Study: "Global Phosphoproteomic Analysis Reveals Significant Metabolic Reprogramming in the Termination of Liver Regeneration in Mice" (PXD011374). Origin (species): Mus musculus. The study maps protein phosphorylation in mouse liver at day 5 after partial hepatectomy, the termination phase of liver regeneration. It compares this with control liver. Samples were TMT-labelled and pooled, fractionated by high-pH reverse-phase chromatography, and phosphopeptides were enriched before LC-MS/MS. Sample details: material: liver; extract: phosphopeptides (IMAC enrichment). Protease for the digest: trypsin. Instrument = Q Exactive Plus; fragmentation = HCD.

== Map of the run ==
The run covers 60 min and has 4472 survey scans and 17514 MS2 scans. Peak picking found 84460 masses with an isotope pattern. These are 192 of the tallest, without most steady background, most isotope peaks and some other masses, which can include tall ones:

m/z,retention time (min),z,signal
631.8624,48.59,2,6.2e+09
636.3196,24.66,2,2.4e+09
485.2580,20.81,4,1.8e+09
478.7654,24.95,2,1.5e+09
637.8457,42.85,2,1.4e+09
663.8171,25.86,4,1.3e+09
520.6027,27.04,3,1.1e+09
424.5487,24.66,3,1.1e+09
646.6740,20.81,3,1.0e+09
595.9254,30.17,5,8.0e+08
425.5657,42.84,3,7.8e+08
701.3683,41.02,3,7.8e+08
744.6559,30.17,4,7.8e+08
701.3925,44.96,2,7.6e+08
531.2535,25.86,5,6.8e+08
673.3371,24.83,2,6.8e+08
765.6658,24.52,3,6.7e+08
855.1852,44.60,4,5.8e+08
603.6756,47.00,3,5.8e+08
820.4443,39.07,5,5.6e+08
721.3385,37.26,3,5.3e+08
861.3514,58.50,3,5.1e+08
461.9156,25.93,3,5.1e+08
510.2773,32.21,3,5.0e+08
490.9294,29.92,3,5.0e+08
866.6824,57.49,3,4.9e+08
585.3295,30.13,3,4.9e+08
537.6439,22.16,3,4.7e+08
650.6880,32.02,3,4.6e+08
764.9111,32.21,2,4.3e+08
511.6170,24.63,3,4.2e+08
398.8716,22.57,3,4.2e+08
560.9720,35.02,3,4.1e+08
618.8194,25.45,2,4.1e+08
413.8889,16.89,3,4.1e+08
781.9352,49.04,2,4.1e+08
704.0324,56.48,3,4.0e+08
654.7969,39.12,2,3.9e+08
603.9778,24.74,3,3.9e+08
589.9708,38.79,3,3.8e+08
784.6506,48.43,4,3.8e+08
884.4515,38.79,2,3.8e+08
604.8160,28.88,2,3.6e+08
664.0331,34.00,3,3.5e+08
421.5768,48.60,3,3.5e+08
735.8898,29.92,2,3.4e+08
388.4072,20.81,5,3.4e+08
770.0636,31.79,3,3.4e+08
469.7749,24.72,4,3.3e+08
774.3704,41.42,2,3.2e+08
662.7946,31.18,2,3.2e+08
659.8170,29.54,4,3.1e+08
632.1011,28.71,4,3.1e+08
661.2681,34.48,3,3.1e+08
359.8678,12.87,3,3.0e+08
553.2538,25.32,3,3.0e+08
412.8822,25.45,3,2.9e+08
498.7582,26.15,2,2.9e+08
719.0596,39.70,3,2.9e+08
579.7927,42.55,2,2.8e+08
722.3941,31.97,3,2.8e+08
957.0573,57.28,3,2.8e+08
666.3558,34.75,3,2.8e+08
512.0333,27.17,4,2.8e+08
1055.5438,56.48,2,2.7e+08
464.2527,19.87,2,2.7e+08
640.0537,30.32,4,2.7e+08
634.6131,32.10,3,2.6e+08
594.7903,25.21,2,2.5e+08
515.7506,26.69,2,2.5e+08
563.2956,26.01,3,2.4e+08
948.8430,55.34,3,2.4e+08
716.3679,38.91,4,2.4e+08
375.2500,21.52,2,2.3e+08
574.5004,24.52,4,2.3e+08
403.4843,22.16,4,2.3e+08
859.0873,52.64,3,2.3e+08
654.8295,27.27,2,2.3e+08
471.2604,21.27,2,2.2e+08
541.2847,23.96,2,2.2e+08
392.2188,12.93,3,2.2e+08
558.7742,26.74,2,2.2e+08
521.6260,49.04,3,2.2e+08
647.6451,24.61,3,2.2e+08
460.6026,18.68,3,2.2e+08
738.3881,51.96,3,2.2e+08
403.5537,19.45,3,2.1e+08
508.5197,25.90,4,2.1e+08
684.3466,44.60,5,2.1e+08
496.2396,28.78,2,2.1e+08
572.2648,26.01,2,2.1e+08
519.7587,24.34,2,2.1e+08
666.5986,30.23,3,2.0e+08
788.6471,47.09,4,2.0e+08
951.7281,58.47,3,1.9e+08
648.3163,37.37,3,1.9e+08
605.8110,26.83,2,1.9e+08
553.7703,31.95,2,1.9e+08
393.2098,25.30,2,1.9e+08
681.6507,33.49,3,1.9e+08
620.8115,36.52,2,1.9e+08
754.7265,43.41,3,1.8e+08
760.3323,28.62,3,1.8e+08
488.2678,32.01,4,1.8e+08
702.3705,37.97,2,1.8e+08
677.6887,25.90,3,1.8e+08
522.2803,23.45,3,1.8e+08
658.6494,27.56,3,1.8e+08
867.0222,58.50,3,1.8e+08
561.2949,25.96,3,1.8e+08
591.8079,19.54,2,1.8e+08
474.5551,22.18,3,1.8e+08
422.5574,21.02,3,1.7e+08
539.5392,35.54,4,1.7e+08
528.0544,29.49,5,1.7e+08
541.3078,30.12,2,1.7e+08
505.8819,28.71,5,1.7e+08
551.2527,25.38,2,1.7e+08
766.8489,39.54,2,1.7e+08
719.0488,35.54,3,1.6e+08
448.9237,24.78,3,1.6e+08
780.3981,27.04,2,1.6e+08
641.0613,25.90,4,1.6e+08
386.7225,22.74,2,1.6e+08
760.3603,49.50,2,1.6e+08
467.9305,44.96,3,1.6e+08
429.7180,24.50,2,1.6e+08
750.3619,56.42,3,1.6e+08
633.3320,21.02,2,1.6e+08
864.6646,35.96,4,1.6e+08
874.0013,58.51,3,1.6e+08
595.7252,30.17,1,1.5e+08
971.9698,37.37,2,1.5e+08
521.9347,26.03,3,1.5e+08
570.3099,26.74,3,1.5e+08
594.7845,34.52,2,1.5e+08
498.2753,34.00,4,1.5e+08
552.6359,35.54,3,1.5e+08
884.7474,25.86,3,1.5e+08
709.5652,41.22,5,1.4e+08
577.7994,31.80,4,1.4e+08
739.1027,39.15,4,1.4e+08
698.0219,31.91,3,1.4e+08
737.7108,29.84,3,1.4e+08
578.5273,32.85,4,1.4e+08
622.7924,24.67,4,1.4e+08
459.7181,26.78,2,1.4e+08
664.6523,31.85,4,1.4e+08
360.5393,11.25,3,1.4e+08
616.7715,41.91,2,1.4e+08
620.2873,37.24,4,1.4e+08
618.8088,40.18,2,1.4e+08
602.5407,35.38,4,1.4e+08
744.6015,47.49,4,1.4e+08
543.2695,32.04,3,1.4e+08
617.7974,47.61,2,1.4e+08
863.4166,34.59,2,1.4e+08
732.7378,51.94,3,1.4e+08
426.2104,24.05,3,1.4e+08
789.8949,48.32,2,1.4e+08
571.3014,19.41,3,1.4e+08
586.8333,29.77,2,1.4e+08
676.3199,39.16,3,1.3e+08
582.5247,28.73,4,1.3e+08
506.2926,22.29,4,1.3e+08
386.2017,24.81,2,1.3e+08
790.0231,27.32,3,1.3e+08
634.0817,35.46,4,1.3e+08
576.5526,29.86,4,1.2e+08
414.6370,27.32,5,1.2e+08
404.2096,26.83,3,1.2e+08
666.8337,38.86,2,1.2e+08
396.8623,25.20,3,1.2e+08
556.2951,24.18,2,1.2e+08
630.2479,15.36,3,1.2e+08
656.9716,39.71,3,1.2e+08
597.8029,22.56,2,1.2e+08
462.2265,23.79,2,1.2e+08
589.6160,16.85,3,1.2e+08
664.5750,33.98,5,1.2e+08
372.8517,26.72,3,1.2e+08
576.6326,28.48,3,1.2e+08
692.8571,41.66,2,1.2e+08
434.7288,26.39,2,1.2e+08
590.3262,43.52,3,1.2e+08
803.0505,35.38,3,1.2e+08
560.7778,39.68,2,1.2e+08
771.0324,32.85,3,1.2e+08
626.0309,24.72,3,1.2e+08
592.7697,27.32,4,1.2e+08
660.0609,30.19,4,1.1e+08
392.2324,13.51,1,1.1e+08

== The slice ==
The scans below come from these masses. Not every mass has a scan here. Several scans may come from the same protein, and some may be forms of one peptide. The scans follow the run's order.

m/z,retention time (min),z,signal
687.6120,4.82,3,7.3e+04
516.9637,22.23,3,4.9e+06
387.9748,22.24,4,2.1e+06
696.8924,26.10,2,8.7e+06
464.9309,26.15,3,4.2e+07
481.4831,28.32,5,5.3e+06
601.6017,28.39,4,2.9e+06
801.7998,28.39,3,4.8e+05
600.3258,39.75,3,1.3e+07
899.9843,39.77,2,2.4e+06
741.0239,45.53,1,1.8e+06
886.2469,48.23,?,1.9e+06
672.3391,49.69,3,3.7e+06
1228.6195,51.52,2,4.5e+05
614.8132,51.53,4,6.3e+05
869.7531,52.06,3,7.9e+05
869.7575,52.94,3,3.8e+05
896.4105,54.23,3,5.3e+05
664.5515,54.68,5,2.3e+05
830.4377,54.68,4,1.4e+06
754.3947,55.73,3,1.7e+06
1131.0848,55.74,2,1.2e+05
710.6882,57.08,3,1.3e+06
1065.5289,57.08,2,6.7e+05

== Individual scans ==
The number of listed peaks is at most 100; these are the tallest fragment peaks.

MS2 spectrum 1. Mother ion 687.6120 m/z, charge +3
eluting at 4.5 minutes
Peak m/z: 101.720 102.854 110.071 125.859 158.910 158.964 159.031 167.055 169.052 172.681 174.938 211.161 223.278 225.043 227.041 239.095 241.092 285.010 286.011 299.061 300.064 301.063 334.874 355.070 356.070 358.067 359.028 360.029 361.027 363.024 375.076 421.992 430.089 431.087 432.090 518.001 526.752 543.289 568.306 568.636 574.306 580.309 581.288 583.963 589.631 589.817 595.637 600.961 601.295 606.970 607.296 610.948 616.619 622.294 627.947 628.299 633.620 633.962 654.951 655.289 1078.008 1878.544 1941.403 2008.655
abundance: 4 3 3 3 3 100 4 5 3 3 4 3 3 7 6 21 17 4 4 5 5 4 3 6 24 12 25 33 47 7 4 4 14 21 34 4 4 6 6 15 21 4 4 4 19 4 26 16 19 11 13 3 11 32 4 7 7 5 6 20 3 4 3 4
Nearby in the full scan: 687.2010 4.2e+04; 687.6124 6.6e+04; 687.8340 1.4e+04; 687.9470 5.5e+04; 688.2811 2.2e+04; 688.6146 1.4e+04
Best hit: not identified

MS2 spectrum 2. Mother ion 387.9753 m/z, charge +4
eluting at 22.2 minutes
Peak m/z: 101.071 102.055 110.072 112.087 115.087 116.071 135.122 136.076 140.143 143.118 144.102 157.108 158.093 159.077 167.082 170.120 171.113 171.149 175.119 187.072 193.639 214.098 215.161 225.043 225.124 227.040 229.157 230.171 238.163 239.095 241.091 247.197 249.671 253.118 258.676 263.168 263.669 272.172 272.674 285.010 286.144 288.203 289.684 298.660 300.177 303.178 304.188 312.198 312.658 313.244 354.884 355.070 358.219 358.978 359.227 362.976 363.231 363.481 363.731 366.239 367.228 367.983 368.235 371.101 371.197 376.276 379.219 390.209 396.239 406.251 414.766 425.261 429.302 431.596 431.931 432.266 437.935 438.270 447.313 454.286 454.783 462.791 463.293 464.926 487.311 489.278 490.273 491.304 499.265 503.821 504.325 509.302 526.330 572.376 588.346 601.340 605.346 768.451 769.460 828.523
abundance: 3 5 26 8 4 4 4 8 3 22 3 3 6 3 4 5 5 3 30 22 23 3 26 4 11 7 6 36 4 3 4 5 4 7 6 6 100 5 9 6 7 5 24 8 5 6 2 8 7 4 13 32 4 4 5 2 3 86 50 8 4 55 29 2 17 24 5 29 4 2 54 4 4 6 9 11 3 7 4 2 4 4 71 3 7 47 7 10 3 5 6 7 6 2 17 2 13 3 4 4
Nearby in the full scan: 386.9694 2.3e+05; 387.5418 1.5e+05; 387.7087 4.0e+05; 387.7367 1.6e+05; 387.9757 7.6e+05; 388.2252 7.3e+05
Best hit: [TMT6plex]-RAS[Phospho]PPAAGK[TMT6plex]R
Match confidence: confident
Next best: none in contention
Assignments:
ion	m/z
b3-H3PO4^2	263.669
precursor-H3PO4^4	363.481
y7^2	463.293
y6^2	414.766
precursor-H3PO4^4 iso1	363.731
whole tag	230.171
y1	175.119
b1^2	193.639
imm R-NH3	112.087
b4-H3PO4^2	312.198
y5^2	366.239
b3^2	312.658
y1-NH3	158.093
b2^2	229.157
b3-H3PO4	526.330
y7-NH3^2	454.783
y6	828.523
b6-H3PO4^2	396.239
y1-H2O	157.108
y3-NH3	572.376
y6-NH3^2	406.251

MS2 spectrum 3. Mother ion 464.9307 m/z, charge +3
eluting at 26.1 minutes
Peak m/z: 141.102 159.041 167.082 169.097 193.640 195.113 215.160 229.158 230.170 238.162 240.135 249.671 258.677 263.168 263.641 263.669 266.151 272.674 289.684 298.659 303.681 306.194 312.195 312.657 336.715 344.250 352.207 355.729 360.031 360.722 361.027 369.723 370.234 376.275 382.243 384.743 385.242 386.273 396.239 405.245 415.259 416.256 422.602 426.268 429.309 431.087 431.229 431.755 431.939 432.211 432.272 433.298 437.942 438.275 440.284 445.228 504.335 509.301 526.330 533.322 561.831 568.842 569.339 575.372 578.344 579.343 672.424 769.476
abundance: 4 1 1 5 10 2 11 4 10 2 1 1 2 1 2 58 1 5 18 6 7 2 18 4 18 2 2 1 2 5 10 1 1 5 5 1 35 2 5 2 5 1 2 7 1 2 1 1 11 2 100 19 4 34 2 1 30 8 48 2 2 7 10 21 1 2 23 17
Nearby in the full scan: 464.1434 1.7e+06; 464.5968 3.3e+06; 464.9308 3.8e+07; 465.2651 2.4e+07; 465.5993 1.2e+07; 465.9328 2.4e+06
Relative to scan 2, this peptide measures about 156.10 Da lighter. Shared peaks include scan 2's b1^2, b2^2 and b3^2. Shifted by that mass, divided by the ion's charge: scan 2's y6 to 672.424 (y5 here), y6^2 to 336.715 (y5^2 here), y7^2 to 385.242 (y6^2 here).
Best hit: [TMT6plex]-RAS[Phospho]PPAAGK[TMT6plex]
Match confidence: confident
Next best: none in contention
Assignments:
ion	m/z
precursor-H3PO4^3	432.272
b3-H3PO4^2	263.669
b3-H3PO4	526.330
y6^2	385.242
y3	504.335
y5	672.424
y4	575.372
y2	433.298
b4-H3PO4^2	312.195
y5^2	336.715
y6	769.476
b1^2	193.640
whole tag	230.170
int(PA)	169.097
b5-H3PO4^2	360.722
b6-H3PO4^2	396.239
y1	376.275
int(PA-CO)	141.102
b2^2	229.158
b3^2	312.657
int(PP)	195.113
b1	386.273
b2-NH3	440.284
b7-H3PO4^2	431.755
int(PPA)	266.151
b6^2	445.228
a2	429.309
int(PAA)	240.135

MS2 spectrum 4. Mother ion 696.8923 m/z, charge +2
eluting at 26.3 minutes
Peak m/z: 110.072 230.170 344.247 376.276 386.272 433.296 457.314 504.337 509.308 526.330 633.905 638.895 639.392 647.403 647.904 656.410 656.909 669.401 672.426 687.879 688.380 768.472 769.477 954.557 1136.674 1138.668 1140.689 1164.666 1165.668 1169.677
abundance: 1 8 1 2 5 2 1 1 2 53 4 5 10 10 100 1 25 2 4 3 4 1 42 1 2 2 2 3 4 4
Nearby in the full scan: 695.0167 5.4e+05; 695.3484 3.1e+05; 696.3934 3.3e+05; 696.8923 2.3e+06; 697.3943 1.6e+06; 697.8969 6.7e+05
Same neutral mass as scan 3, at another charge and at about the same time. Shared peaks include scan 3's b1, y1, y2, y3, y5 and y6.
Best hit: [TMT6plex]-RAS[Phospho]PPAAGK[TMT6plex]
Match confidence: confident
Next best: none in contention
Assignments:
ion	m/z
precursor-H3PO4^2	647.904
b3-H3PO4	526.330
y6	769.477
whole tag	230.170
b1	386.272
y5	672.426
precursor-NH3^2	688.380
precursor-H2O^2	687.879
y1	376.276
y2	433.296
y3	504.337
b2	457.314

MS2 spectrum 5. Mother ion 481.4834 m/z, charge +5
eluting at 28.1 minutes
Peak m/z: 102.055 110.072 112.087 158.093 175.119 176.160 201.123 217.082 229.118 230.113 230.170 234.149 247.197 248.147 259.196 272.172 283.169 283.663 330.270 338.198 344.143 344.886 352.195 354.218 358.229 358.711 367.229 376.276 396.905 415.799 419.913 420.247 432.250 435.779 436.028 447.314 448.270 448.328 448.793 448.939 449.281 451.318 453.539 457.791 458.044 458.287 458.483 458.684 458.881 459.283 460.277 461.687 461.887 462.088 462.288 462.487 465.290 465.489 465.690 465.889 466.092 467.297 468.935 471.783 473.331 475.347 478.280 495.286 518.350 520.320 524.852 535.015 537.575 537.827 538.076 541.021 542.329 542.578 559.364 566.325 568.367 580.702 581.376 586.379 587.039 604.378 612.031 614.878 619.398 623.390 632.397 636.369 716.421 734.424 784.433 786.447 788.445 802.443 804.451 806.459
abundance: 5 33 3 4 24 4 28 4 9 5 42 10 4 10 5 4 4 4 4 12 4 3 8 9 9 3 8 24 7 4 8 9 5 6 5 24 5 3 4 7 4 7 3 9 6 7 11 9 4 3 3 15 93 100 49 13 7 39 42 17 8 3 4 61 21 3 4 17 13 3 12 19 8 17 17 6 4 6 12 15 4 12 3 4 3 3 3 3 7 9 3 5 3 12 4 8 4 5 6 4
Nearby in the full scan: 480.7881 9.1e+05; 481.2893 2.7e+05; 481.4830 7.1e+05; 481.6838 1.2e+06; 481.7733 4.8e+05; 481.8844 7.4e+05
Best hit: [TMT6plex]-QHAHK[TMT6plex]QS[Phospho]FAK[TMT6plex]PK[TMT6plex]
Match confidence: confident
Next best: none in contention
Assignments:
ion	m/z
precursor-H3PO4^5 iso1	462.088
precursor-H3PO4^5	461.887
precursor-H3PO4^5 iso2	462.288
whole tag	230.170
imm H	110.072
y1	376.276
y2	473.331
b2	495.286
b3	566.325
precursor-H3PO4^5 iso3	462.487
y6-H3PO4^2	559.364
y5^2	524.852
b2^2	248.147
b5^3	354.218
b1	358.229
y7-H3PO4^2	623.390
b4^2	352.195
b6^3	396.905
y4^2	451.318
b3^2	283.663
y3^2	415.799
a2	467.297

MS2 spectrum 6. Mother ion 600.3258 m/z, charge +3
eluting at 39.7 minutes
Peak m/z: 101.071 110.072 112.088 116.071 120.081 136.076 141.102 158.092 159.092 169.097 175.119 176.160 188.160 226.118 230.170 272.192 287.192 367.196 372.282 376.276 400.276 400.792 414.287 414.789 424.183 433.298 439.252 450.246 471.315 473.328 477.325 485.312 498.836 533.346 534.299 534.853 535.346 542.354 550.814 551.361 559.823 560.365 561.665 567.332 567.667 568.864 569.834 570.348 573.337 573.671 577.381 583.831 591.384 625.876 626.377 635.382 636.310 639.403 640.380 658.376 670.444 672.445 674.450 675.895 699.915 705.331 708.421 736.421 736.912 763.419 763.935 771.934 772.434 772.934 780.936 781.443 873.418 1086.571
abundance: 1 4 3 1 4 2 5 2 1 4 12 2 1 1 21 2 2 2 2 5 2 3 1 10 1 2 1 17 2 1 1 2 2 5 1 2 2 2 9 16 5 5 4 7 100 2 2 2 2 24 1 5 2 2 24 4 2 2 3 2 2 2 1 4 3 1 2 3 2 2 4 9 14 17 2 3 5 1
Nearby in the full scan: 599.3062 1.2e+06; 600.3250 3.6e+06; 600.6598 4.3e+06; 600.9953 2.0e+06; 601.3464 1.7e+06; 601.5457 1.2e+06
Best hit: [TMT6plex]-GIAK[TMT6plex]PAS[Phospho]ADFQR
Match confidence: confident
Next best: none in contention
Assignments:
ion	m/z
precursor-H3PO4^3	567.667
b9-H3PO4^2	626.377
whole tag	230.170
y3	450.246
y1	175.119
b4^2	414.789
y8-H3PO4	873.418
int(PA-CO)	141.102
b7-H3PO4^2	533.346
imm F	120.081
b11-H3PO4^2	763.935
int(PA)	169.097
b10-H3PO4^2	699.915
imm R-NH3	112.088
b3	471.315
y1-NH3	158.092
b8-H3PO4^2	568.864
y5	636.310
b2	400.276
b1	287.192
a2	372.282
b6^2	498.836
imm Q	101.071
y6-H3PO4	705.331

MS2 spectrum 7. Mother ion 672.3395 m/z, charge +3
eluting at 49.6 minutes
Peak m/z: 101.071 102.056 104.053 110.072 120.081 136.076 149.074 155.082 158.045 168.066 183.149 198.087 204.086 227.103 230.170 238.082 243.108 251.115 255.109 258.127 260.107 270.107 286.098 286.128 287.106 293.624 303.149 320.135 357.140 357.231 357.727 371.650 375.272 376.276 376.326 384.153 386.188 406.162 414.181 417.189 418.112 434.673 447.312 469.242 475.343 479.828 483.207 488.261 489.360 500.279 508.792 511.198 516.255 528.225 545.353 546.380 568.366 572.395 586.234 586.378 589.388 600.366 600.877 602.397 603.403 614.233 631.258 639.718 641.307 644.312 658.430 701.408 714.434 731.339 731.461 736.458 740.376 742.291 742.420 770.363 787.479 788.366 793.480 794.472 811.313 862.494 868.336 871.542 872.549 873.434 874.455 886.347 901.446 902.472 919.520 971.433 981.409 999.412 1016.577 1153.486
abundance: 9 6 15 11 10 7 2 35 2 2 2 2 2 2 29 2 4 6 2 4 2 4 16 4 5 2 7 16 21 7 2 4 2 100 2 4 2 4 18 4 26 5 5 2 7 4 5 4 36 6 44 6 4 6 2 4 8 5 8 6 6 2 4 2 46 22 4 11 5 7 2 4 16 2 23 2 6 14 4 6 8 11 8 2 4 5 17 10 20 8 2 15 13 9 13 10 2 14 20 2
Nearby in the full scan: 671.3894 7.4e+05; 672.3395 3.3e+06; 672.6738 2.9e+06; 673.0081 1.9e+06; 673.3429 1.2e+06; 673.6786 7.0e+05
Best hit: [Acetyl]-AHS[Phospho]PVQSGLPGMQNLK[TMT6plex]
Match confidence: confident
Next best: none in contention
Assignments:
ion	m/z
y1	376.276
y3	603.403
y7^2	508.792
y2	489.360
int(PG)	155.082
whole tag	230.170
b3	418.112
y4	731.461
b5	614.233
y7	1016.577
int(PGMQ)	414.181
b8-H2O	868.336
b3-H3PO4	320.135
y4-NH3	714.434
b8	886.347
imm M	104.053
b6	742.291
b9-H3PO4	901.446
y6	919.520
b8-H3PO4	788.366
imm H	110.072
imm Q	101.071
a5	586.234
b6-H3PO4	644.312
y7-NH3^2	500.279
b2	251.115
y3-NH3	586.378
int(PGMQN)	528.225
b8-H2O^2	434.673
y5	862.494
int(PGMQNL)	641.307
b7-H2O	811.313
b4-H3PO4	417.189
b5-H3PO4	516.255
b6^2	371.650
int(QN)	243.108
b7-H2O^2	406.162
int(PVQSG)	469.242
int(MQ)	260.107

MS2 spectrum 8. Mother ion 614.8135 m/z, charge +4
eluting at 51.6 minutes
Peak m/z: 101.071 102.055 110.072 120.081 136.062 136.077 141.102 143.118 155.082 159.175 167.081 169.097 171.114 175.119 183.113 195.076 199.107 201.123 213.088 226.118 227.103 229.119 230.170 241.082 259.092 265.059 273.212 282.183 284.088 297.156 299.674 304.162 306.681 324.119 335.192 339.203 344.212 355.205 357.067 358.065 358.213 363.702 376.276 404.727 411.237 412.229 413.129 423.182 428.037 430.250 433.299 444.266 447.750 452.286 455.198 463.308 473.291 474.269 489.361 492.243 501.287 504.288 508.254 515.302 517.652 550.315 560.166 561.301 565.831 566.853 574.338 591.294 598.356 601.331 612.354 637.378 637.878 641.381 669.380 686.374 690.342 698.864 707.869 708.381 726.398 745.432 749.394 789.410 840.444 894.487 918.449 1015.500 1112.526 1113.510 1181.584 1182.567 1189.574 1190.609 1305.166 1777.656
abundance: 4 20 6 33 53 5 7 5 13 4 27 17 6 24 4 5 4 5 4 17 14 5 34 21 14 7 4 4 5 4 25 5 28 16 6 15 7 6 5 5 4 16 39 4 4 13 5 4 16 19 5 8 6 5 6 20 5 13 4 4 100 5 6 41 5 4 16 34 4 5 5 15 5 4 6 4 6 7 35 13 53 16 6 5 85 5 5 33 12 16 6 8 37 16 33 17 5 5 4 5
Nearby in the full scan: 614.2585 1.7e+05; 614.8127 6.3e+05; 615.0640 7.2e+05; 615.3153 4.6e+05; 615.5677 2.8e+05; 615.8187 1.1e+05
Best hit: [TMT6plex]-AEAPAGPALGLPS[Phospho]PEVESGLER
Match confidence: confident
Next best: none in contention
Assignments:
ion	m/z
b3	501.287
b6	726.398
y6	690.342
b5	669.380
y5	561.301
whole tag	230.170
y11-H3PO4	1181.584
y7	789.410
y1	175.119
imm E	102.055
b2	430.250
int(PAG)	226.118
b8	894.487
int(GPAL)	339.203
y11-H3PO4^2	591.294
y4	474.269
y9	1015.500
a5	641.381
y9^2	508.254
y8	918.449
y2	304.162
a3	473.291
b6-H2O	708.381
int(PALGL)	452.286
int(PAL)	282.183
a1	273.212
int(APAG)	297.156

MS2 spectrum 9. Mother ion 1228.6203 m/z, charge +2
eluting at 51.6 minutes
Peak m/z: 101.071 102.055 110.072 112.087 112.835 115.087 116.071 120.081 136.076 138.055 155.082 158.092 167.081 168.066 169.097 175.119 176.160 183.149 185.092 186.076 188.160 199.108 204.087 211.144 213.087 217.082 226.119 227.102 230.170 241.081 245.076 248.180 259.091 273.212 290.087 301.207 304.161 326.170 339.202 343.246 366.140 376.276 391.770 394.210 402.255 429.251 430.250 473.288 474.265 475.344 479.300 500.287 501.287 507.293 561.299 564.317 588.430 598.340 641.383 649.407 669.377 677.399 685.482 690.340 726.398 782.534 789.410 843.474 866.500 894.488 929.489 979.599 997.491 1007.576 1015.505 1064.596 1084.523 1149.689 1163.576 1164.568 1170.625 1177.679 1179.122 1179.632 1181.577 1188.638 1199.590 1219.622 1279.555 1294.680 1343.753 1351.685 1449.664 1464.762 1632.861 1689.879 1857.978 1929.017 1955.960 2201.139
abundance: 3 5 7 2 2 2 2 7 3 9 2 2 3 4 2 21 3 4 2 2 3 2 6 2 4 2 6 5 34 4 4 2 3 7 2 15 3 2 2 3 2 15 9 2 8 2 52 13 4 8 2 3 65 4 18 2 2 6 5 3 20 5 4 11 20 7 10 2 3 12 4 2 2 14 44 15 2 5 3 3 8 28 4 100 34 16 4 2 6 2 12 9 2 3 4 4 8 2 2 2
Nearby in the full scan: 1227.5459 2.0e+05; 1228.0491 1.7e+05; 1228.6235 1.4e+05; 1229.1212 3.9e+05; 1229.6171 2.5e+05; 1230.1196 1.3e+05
Same neutral mass as scan 8, in a different charge state and at about the same time. Recurring here: that scan's b8, y1, y2, y4, y5, y6, y7 and y9.
Best hit: [TMT6plex]-AEAPAGPALGLPS[Phospho]PEVESGLER
Match confidence: confident
Next best: none in contention
Assignments:
ion	m/z
precursor-H3PO4^2	1179.632
b3	501.287
b2	430.250
y9	1015.505
y11-H3PO4	1181.577
whole tag	230.170
b11	1177.679
y1	175.119
b6	726.398
b5	669.377
y5	561.299
b1	301.207
b10	1064.596
b9	1007.576
a3	473.288
b13-H3PO4	1343.753
b8	894.488
y6	690.340
y7	789.410
y13-H3PO4	1351.685
a2	402.255
y19-H3PO4	1857.978
a1	273.212
int(PAG)	226.119
y11	1279.555
b4	598.340
a5	641.383
a11	1149.689
imm E	102.055
int(PE)	227.102
y16-H3PO4	1632.861
int(LP-CO)	183.149
y4	474.265
y19-H3PO4^2	929.489
y17-H3PO4	1689.879
int(PAGPAL)	507.293
y2	304.161
y14-H3PO4	1464.762
int(LP)	211.144
int(PE-CO)	199.108
y9-H2O	997.491
int(AP)	169.097
precursor-H2O^2	1219.622
int(GPAL)	339.202
y20-H3PO4	1929.017
int(GP)	155.082
imm R-NH3	112.087
int(PAGPA)	394.210
int(PEV)	326.170
y10-H3PO4	1084.523
y13	1449.664
y19	1955.960
int(ES)	217.082
y1-NH3	158.092

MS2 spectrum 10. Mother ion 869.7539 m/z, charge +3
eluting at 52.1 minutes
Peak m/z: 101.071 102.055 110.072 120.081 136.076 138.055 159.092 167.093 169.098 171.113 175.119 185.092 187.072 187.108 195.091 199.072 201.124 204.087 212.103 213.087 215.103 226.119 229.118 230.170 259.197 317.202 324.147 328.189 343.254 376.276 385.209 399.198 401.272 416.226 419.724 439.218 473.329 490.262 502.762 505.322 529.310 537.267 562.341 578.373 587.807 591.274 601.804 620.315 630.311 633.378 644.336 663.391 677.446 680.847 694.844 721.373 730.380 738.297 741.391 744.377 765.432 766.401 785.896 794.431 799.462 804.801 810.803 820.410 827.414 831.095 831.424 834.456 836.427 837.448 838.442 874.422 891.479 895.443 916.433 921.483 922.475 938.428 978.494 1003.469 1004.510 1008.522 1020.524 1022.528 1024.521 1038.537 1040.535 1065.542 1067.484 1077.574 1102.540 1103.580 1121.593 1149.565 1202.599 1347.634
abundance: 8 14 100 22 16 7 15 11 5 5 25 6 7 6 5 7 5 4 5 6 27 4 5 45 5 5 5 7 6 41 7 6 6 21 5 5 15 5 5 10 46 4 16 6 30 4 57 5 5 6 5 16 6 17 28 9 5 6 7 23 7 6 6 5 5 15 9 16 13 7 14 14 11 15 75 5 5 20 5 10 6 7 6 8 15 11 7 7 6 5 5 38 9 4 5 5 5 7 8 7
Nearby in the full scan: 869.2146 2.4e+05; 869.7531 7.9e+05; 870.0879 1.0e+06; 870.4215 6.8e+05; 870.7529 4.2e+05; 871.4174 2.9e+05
Best hit: [TMT6plex]-SFGSGTELGHWVTT[Phospho]PPDIPGSR
Match confidence: leaning
Next best: [TMT6plex]-SFGSGTELGHWVT[Phospho]TPPDIPGSR (doubtful)
Assignments (top candidate):
ion	m/z
imm H	110.072
y8	838.442
b10^2	601.804
y5	529.310
whole tag	230.170
b9	1065.542
b11^2	694.844
y1	175.119
b12^2	744.377
imm F	120.081
y4	416.226
b7	895.443
imm W	159.092
imm E	102.055
b14-H3PO4^2	836.427
b8	1008.522
y9-H3PO4	921.483
b10	1202.599
y10-H3PO4	1022.528
y7	741.391
int(PD-CO)	185.092
b6	766.401
y4-NH3	399.198
b13-H2O^2	785.896
int(PD)	213.087
int(DI)	229.118
int(VT)	201.124
y11-H3PO4	1121.593
int(LG)	171.113
int(HW)	324.147
y6	644.336
y8^2	419.724
b1	317.202

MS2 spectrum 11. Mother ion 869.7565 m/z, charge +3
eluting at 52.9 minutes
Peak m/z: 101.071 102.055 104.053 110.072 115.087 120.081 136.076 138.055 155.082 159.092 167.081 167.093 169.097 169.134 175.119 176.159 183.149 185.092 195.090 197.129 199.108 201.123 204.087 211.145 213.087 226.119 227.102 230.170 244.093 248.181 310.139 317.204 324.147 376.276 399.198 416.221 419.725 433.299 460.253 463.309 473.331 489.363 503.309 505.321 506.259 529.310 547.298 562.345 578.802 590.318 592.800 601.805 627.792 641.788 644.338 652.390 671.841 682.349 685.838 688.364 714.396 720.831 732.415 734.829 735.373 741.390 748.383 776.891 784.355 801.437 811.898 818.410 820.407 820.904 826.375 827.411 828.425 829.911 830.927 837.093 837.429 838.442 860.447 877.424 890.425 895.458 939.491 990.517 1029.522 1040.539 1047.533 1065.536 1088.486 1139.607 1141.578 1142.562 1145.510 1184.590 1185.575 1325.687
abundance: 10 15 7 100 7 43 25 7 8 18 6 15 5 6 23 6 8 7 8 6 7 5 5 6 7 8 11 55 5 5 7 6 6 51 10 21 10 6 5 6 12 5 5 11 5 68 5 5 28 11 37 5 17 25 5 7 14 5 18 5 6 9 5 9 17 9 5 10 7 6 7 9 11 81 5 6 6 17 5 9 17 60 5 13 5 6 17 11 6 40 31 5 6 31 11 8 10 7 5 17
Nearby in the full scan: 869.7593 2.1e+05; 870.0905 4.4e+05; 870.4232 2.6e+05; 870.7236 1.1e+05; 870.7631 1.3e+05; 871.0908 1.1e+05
Best hit: [TMT6plex]-SFGS[Phospho]GTELGHWVTTPPDIPGSR
Match confidence: tentative
Next best: [TMT6plex]-SFGSGT[Phospho]ELGHWVTTPPDIPGSR (doubtful); [TMT6plex]-S[Phospho]FGSGTELGHWVTTPPDIPGSR (doubtful)
Assignments (top candidate):
ion	m/z
imm H	110.072
y5	529.310
y8	838.442
whole tag	230.170
imm F	120.081
y10	1040.539
b10-H3PO4^2	592.800
y11	1139.607
b9-H3PO4	1047.533
b10^2	641.788
y1	175.119
y4	416.221
b11-H3PO4^2	685.838
imm W	159.092
precursor-H3PO4^3 iso1	837.429
y12	1325.687
b12-H3PO4^2	735.373
y9	939.491
int(GH-CO)	167.093
imm E	102.055
b7-H3PO4	877.424
b8-H3PO4	990.517
b4-H3PO4	590.318
y4-NH3	399.198
b9	1145.510
y8^2	419.725
y7	741.390
precursor-H3PO4^3	837.093
b11^2	734.829
int(GH)	195.090
int(PG)	155.082
int(IP-CO)	183.149
int(PD-CO)	185.092
int(PD)	213.087
int(TP)	199.108
int(PPD)	310.139
b12^2	784.355
b10-H3PO4	1184.590
b1	317.204
int(IP)	211.145
int(HW)	324.147
b8	1088.486
int(VT)	201.123
y6	644.338
b6-H3PO4	748.383

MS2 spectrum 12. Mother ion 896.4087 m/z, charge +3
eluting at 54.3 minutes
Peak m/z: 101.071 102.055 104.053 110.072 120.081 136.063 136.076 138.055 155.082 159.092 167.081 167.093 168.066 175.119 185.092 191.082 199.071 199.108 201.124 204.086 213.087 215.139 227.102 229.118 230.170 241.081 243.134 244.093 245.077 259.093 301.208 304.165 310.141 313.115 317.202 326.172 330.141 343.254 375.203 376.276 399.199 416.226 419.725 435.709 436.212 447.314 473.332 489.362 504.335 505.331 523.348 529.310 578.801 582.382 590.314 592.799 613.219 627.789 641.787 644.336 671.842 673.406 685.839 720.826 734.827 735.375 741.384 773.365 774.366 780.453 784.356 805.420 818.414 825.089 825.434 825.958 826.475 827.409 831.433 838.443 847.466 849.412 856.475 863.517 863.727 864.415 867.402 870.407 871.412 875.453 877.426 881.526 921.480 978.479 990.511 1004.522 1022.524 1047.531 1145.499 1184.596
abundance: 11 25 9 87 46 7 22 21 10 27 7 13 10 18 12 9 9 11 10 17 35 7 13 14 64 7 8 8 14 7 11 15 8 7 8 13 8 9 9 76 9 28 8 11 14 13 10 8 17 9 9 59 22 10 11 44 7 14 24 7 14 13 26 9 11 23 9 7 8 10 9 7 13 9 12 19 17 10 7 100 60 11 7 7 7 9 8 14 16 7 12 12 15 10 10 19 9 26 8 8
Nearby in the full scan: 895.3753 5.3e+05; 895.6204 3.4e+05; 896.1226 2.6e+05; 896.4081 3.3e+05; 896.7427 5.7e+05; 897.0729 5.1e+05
Best hit: [TMT6plex]-SFGS[Phospho]GTELGHWVTT[Phospho]PPDIPGSR
Match confidence: tentative
Next best: [TMT6plex]-SFGSGT[Phospho]ELGHWVTT[Phospho]PPDIPGSR (doubtful)
Assignments (top candidate):
ion	m/z
y8	838.443
imm H	110.072
whole tag	230.170
y5	529.310
imm F	120.081
b10-H3PO4^2	592.799
y4	416.226
imm W	159.092
b9-H3PO4	1047.531
b11-H3PO4^2	685.839
imm E	102.055
b10^2	641.787
b12-H3PO4^2	735.375
y1	175.119
y9-H3PO4	921.480
int(PDI)	326.172
b7-H3PO4	877.426
b11^2	734.827
b4-H3PO4	590.314
b8-H3PO4	990.511
y7	741.384
y10-H3PO4	1022.524
y4-NH3	399.199
b12^2	784.356
b9	1145.499
b10-H3PO4	1184.596
int(PPD)	310.141
b1	317.202
y8^2	419.725
y6	644.336

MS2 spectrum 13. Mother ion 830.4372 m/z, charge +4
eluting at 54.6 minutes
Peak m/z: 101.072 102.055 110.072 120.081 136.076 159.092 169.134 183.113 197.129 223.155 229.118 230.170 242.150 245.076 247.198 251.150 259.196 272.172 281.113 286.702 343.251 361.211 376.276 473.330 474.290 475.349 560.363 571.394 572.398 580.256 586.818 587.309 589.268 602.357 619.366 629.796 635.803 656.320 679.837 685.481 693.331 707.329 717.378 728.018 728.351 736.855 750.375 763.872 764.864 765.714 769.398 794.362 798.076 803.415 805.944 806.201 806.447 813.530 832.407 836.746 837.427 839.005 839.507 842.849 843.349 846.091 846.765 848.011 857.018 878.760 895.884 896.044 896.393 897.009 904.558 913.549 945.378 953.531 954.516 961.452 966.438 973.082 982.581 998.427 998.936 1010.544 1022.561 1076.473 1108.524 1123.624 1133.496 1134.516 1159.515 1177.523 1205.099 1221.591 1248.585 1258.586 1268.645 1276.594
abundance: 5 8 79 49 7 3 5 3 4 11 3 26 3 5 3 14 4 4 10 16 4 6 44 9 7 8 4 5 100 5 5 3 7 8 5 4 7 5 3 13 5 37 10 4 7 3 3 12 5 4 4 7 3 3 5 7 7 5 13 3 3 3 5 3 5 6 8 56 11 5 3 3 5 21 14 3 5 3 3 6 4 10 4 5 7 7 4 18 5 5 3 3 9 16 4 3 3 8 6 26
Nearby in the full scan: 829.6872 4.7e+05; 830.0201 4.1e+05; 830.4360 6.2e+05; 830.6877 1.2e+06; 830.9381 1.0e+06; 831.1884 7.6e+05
Best hit: [TMT6plex]-MLQDDEDTVHLPFERGS[Phospho]LLQIPVK[TMT6plex]
Match confidence: confident
Next best: none in contention
Assignments:
ion	m/z
y3	572.398
imm H	110.072
y13-H3PO4^2	848.011
imm F	120.081
y1	376.276
b10^2	707.329
b9	1276.594
whole tag	230.170
y13^2	897.009
b7	1076.473
b8	1177.523
y3^2	286.702
int(HL)	251.150
y14-H3PO4^2	904.558
b5	832.407
y4	685.481
b11^2	763.872
int(HL-CO)	223.155
b4	717.378
y15-H3PO4^2	973.082
b8-H2O	1159.515
b3	602.357
imm E	102.055
y2	475.349
b9-H2O	1258.586
b2	474.290
precursor-H3PO4^4 iso2	806.447
precursor-H3PO4^4 iso1	806.201
b20-H3PO4^2	1268.645
b6	961.452
b1	361.211
b20^3	878.760
int(PV-CO)	169.134
y5	813.530
imm Q	101.072
precursor-H3PO4^4	805.944
int(DE)	245.076
int(PV)	197.129
y14^2	953.531
int(LQ)	242.150

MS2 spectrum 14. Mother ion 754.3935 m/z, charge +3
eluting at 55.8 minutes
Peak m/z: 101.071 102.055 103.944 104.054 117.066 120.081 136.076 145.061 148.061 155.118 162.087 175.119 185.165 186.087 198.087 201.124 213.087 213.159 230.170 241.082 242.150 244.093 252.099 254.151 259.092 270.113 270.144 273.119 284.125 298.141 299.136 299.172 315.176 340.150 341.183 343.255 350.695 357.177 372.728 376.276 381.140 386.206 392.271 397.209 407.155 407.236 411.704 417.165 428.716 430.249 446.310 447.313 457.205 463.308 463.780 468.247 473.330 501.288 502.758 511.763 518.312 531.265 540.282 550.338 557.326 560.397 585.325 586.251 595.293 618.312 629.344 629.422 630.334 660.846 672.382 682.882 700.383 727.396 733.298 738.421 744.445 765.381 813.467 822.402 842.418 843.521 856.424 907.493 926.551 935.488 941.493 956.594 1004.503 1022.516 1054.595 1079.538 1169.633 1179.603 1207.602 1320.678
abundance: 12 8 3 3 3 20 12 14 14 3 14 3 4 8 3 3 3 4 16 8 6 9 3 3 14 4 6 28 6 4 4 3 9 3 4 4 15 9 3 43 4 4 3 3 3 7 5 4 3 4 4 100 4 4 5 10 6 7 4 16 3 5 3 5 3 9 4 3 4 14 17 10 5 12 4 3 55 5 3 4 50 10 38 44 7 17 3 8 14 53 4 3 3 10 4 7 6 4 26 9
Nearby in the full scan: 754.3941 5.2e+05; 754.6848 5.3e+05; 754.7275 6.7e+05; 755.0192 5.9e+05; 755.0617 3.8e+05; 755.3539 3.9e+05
Best hit: [TMT6plex]-LC[Carbamidomethyl]DFGISGQLVDS[Phospho]IAK[TMT6plex]
Match confidence: confident
Next best: none in contention
Assignments:
ion	m/z
y2	447.313
b6	935.488
y5-H3PO4	744.445
b5	822.402
y1	376.276
int(SGQ)	273.119
b9	1207.602
imm F	120.081
y6-H3PO4	843.521
whole tag	230.170
b3	618.312
int(SG)	145.061
imm Q	101.071
b4	765.381
b7	1022.516
y4-H3PO4	629.422
b10	1320.678
y3	560.397
int(GQ)	186.087
a6	907.493
y5	842.418
b8	1079.538
int(QL)	242.150
y4	727.396
y6	941.493
int(LV-CO)	185.165
b1	343.255
int(LV)	213.159
int(ISGQ)	386.206
a9	1179.603
b7-H2O	1004.503
y7-H3PO4	956.594
int(SG-CO)	117.066
y5-H3PO4^2	372.728
int(GQL)	299.172
int(IS)	201.124

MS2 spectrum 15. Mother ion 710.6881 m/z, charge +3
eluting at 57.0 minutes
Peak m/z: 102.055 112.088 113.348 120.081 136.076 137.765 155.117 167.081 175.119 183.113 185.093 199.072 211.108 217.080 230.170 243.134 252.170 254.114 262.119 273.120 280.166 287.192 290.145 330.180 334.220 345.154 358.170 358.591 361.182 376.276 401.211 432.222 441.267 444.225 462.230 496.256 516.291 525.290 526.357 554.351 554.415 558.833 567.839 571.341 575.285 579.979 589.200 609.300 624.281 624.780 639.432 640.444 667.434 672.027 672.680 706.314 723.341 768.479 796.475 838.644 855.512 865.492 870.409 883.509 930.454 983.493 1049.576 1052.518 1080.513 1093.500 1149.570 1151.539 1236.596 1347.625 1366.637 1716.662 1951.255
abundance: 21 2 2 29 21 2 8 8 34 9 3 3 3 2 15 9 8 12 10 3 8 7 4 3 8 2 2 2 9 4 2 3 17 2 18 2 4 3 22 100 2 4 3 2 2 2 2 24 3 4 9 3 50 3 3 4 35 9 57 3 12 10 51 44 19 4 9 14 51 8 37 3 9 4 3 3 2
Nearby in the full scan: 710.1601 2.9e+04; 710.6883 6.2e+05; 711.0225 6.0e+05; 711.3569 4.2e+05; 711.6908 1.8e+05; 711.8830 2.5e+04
Best hit: [TMT6plex]-GPGLLESPS[Phospho]IFNFTADR
Match confidence: confident
Next best: none in contention
Assignments:
ion	m/z
b4	554.351
b6	796.475
y7	870.409
b5	667.434
b7	883.509
y10-H3PO4	1149.570
y6	723.341
y1	175.119
imm F	120.081
y5	609.300
a4	526.357
imm E	102.055
y4	462.230
b3	441.267
whole tag	230.170
y9-H3PO4	1052.518
a7	855.512
b7-H2O	865.492
int(FN)	262.119
a6	768.479
y3	361.182
int(LE)	243.134
b9-H3PO4	1049.576
y11-H3PO4	1236.596
int(SP-H2O)	167.081
b1	287.192
y8	983.493
y10^2 iso1	624.780
y2	290.145
y6-NH3	706.314
int(SP)	185.093
y10^2	624.281
int(ES-H2O)	199.072
y2-NH3	273.120
y10-H3PO4^2	575.285
imm R-NH3	112.088
int(ES)	217.080
y4-H2O	444.225

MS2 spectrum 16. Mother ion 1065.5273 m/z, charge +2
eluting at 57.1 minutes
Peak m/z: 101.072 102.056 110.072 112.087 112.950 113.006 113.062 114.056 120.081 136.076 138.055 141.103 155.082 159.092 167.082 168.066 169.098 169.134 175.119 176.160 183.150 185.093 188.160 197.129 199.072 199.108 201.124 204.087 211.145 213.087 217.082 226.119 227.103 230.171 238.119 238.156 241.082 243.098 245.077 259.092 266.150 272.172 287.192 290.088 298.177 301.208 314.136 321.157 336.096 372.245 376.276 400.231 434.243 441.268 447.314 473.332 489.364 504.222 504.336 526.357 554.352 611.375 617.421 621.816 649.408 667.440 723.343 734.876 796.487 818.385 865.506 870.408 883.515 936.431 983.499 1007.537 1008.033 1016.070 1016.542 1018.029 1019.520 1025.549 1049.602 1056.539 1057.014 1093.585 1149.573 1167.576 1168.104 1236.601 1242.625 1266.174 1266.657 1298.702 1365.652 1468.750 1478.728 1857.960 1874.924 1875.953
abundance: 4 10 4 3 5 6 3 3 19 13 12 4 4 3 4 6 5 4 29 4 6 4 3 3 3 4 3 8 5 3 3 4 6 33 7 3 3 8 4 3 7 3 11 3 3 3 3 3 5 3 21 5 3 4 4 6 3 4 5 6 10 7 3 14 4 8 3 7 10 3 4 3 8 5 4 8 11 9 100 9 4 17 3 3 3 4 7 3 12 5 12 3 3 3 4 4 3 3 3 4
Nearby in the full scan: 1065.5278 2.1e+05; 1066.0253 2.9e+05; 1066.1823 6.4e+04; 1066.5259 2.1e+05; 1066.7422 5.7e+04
Same neutral mass as scan 15, at another charge and at about the same time. A modification may sit on another residue here, which would move the fragments between the two sites. Recurring here: that scan's b3, b4, b5, b6, y1, y6, y7 and y8.
Best hit: [TMT6plex]-GPGLLES[Phospho]PSIFNFTADR
Match confidence: tentative
Next best: [TMT6plex]-GPGLLESPS[Phospho]IFNFTADR (tentative)
Assignments (top candidate):
ion	m/z
precursor-H3PO4^2	1016.542
whole tag	230.171
y1	175.119
imm F	120.081
b10-H2O	1242.625
b1	287.192
b4	554.352
b6	796.487
imm E	102.056
b5	667.440
y10-H2O	1149.573
a4	526.357
y11-H3PO4	1236.601
b7-H3PO4	865.506
b3	441.268
y8	983.499
y12-H3PO4	1365.652
precursor-NH3^2	1057.014
b9-H3PO4	1049.602
y10	1167.576
y7	870.408
b16-H3PO4	1857.960
imm R-NH3	112.087
precursor-H2O^2	1056.539
int(PSI)	298.177
y6	723.343
y13-H3PO4	1478.728

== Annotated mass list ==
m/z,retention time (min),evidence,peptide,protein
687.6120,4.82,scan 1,unassigned,-
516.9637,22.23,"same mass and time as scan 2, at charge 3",[TMT6plex]-RAS[Phospho]PPAAGK[TMT6plex]R,Larp4b
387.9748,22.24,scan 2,[TMT6plex]-RAS[Phospho]PPAAGK[TMT6plex]R,Larp4b
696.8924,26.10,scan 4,[TMT6plex]-RAS[Phospho]PPAAGK[TMT6plex],Larp4b
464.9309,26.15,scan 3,[TMT6plex]-RAS[Phospho]PPAAGK[TMT6plex],Larp4b
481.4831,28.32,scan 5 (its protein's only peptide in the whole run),[TMT6plex]-QHAHK[TMT6plex]QS[Phospho]FAK[TMT6plex]PK[TMT6plex],Twf1 (rests on one peptide)
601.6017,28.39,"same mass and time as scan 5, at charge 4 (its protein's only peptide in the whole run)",[TMT6plex]-QHAHK[TMT6plex]QS[Phospho]FAK[TMT6plex]PK[TMT6plex],Twf1 (rests on one peptide)
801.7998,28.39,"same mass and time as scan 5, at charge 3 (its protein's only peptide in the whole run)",[TMT6plex]-QHAHK[TMT6plex]QS[Phospho]FAK[TMT6plex]PK[TMT6plex],Twf1 (rests on one peptide)
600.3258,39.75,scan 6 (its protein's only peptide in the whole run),[TMT6plex]-GIAK[TMT6plex]PAS[Phospho]ADFQR,Igbp1 (rests on one peptide)
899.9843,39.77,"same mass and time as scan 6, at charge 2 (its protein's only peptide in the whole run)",[TMT6plex]-GIAK[TMT6plex]PAS[Phospho]ADFQR,Igbp1 (rests on one peptide)
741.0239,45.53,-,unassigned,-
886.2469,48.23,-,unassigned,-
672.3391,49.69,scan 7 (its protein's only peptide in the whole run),[Acetyl]-AHS[Phospho]PVQSGLPGMQNLK[TMT6plex],Stk24 (rests on one peptide)
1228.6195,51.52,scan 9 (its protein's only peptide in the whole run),[TMT6plex]-AEAPAGPALGLPS[Phospho]PEVESGLER,Ncbp3 (rests on one peptide)
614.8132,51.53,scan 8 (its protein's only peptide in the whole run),[TMT6plex]-AEAPAGPALGLPS[Phospho]PEVESGLER,Ncbp3 (rests on one peptide)
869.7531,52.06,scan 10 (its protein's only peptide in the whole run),[TMT6plex]-SFGSGTELGHWVTT[Phospho]PPDIPGSR (site uncertain),Slc25a46 (rests on one peptide)
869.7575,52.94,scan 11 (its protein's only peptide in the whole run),[TMT6plex]-SFGS[Phospho]GTELGHWVTTPPDIPGSR (site uncertain),Slc25a46 (rests on one peptide)
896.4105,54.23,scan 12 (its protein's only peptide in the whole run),[TMT6plex]-SFGS[Phospho]GTELGHWVTT[Phospho]PPDIPGSR (site uncertain),Slc25a46 (rests on one peptide)
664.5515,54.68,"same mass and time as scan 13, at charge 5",[TMT6plex]-MLQDDEDTVHLPFERGS[Phospho]LLQIPVK[TMT6plex],Slc4a7
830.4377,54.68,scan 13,[TMT6plex]-MLQDDEDTVHLPFERGS[Phospho]LLQIPVK[TMT6plex],Slc4a7
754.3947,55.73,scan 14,[TMT6plex]-LC[Carbamidomethyl]DFGISGQLVDS[Phospho]IAK[TMT6plex],Map2k4
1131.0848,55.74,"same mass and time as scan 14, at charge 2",[TMT6plex]-LC[Carbamidomethyl]DFGISGQLVDS[Phospho]IAK[TMT6plex],Map2k4
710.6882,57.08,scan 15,[TMT6plex]-GPGLLESPS[Phospho]IFNFTADR,Larp4b
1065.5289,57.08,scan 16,[TMT6plex]-GPGLLES[Phospho]PSIFNFTADR (site uncertain),Larp4b

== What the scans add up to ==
- Scans 2, 3, 4, 15 and 16: 3 peptides of La-related protein 4B (Larp4b, Q6A0A2). These scans cover residues 430-446 and 719-728 of its 741 residues.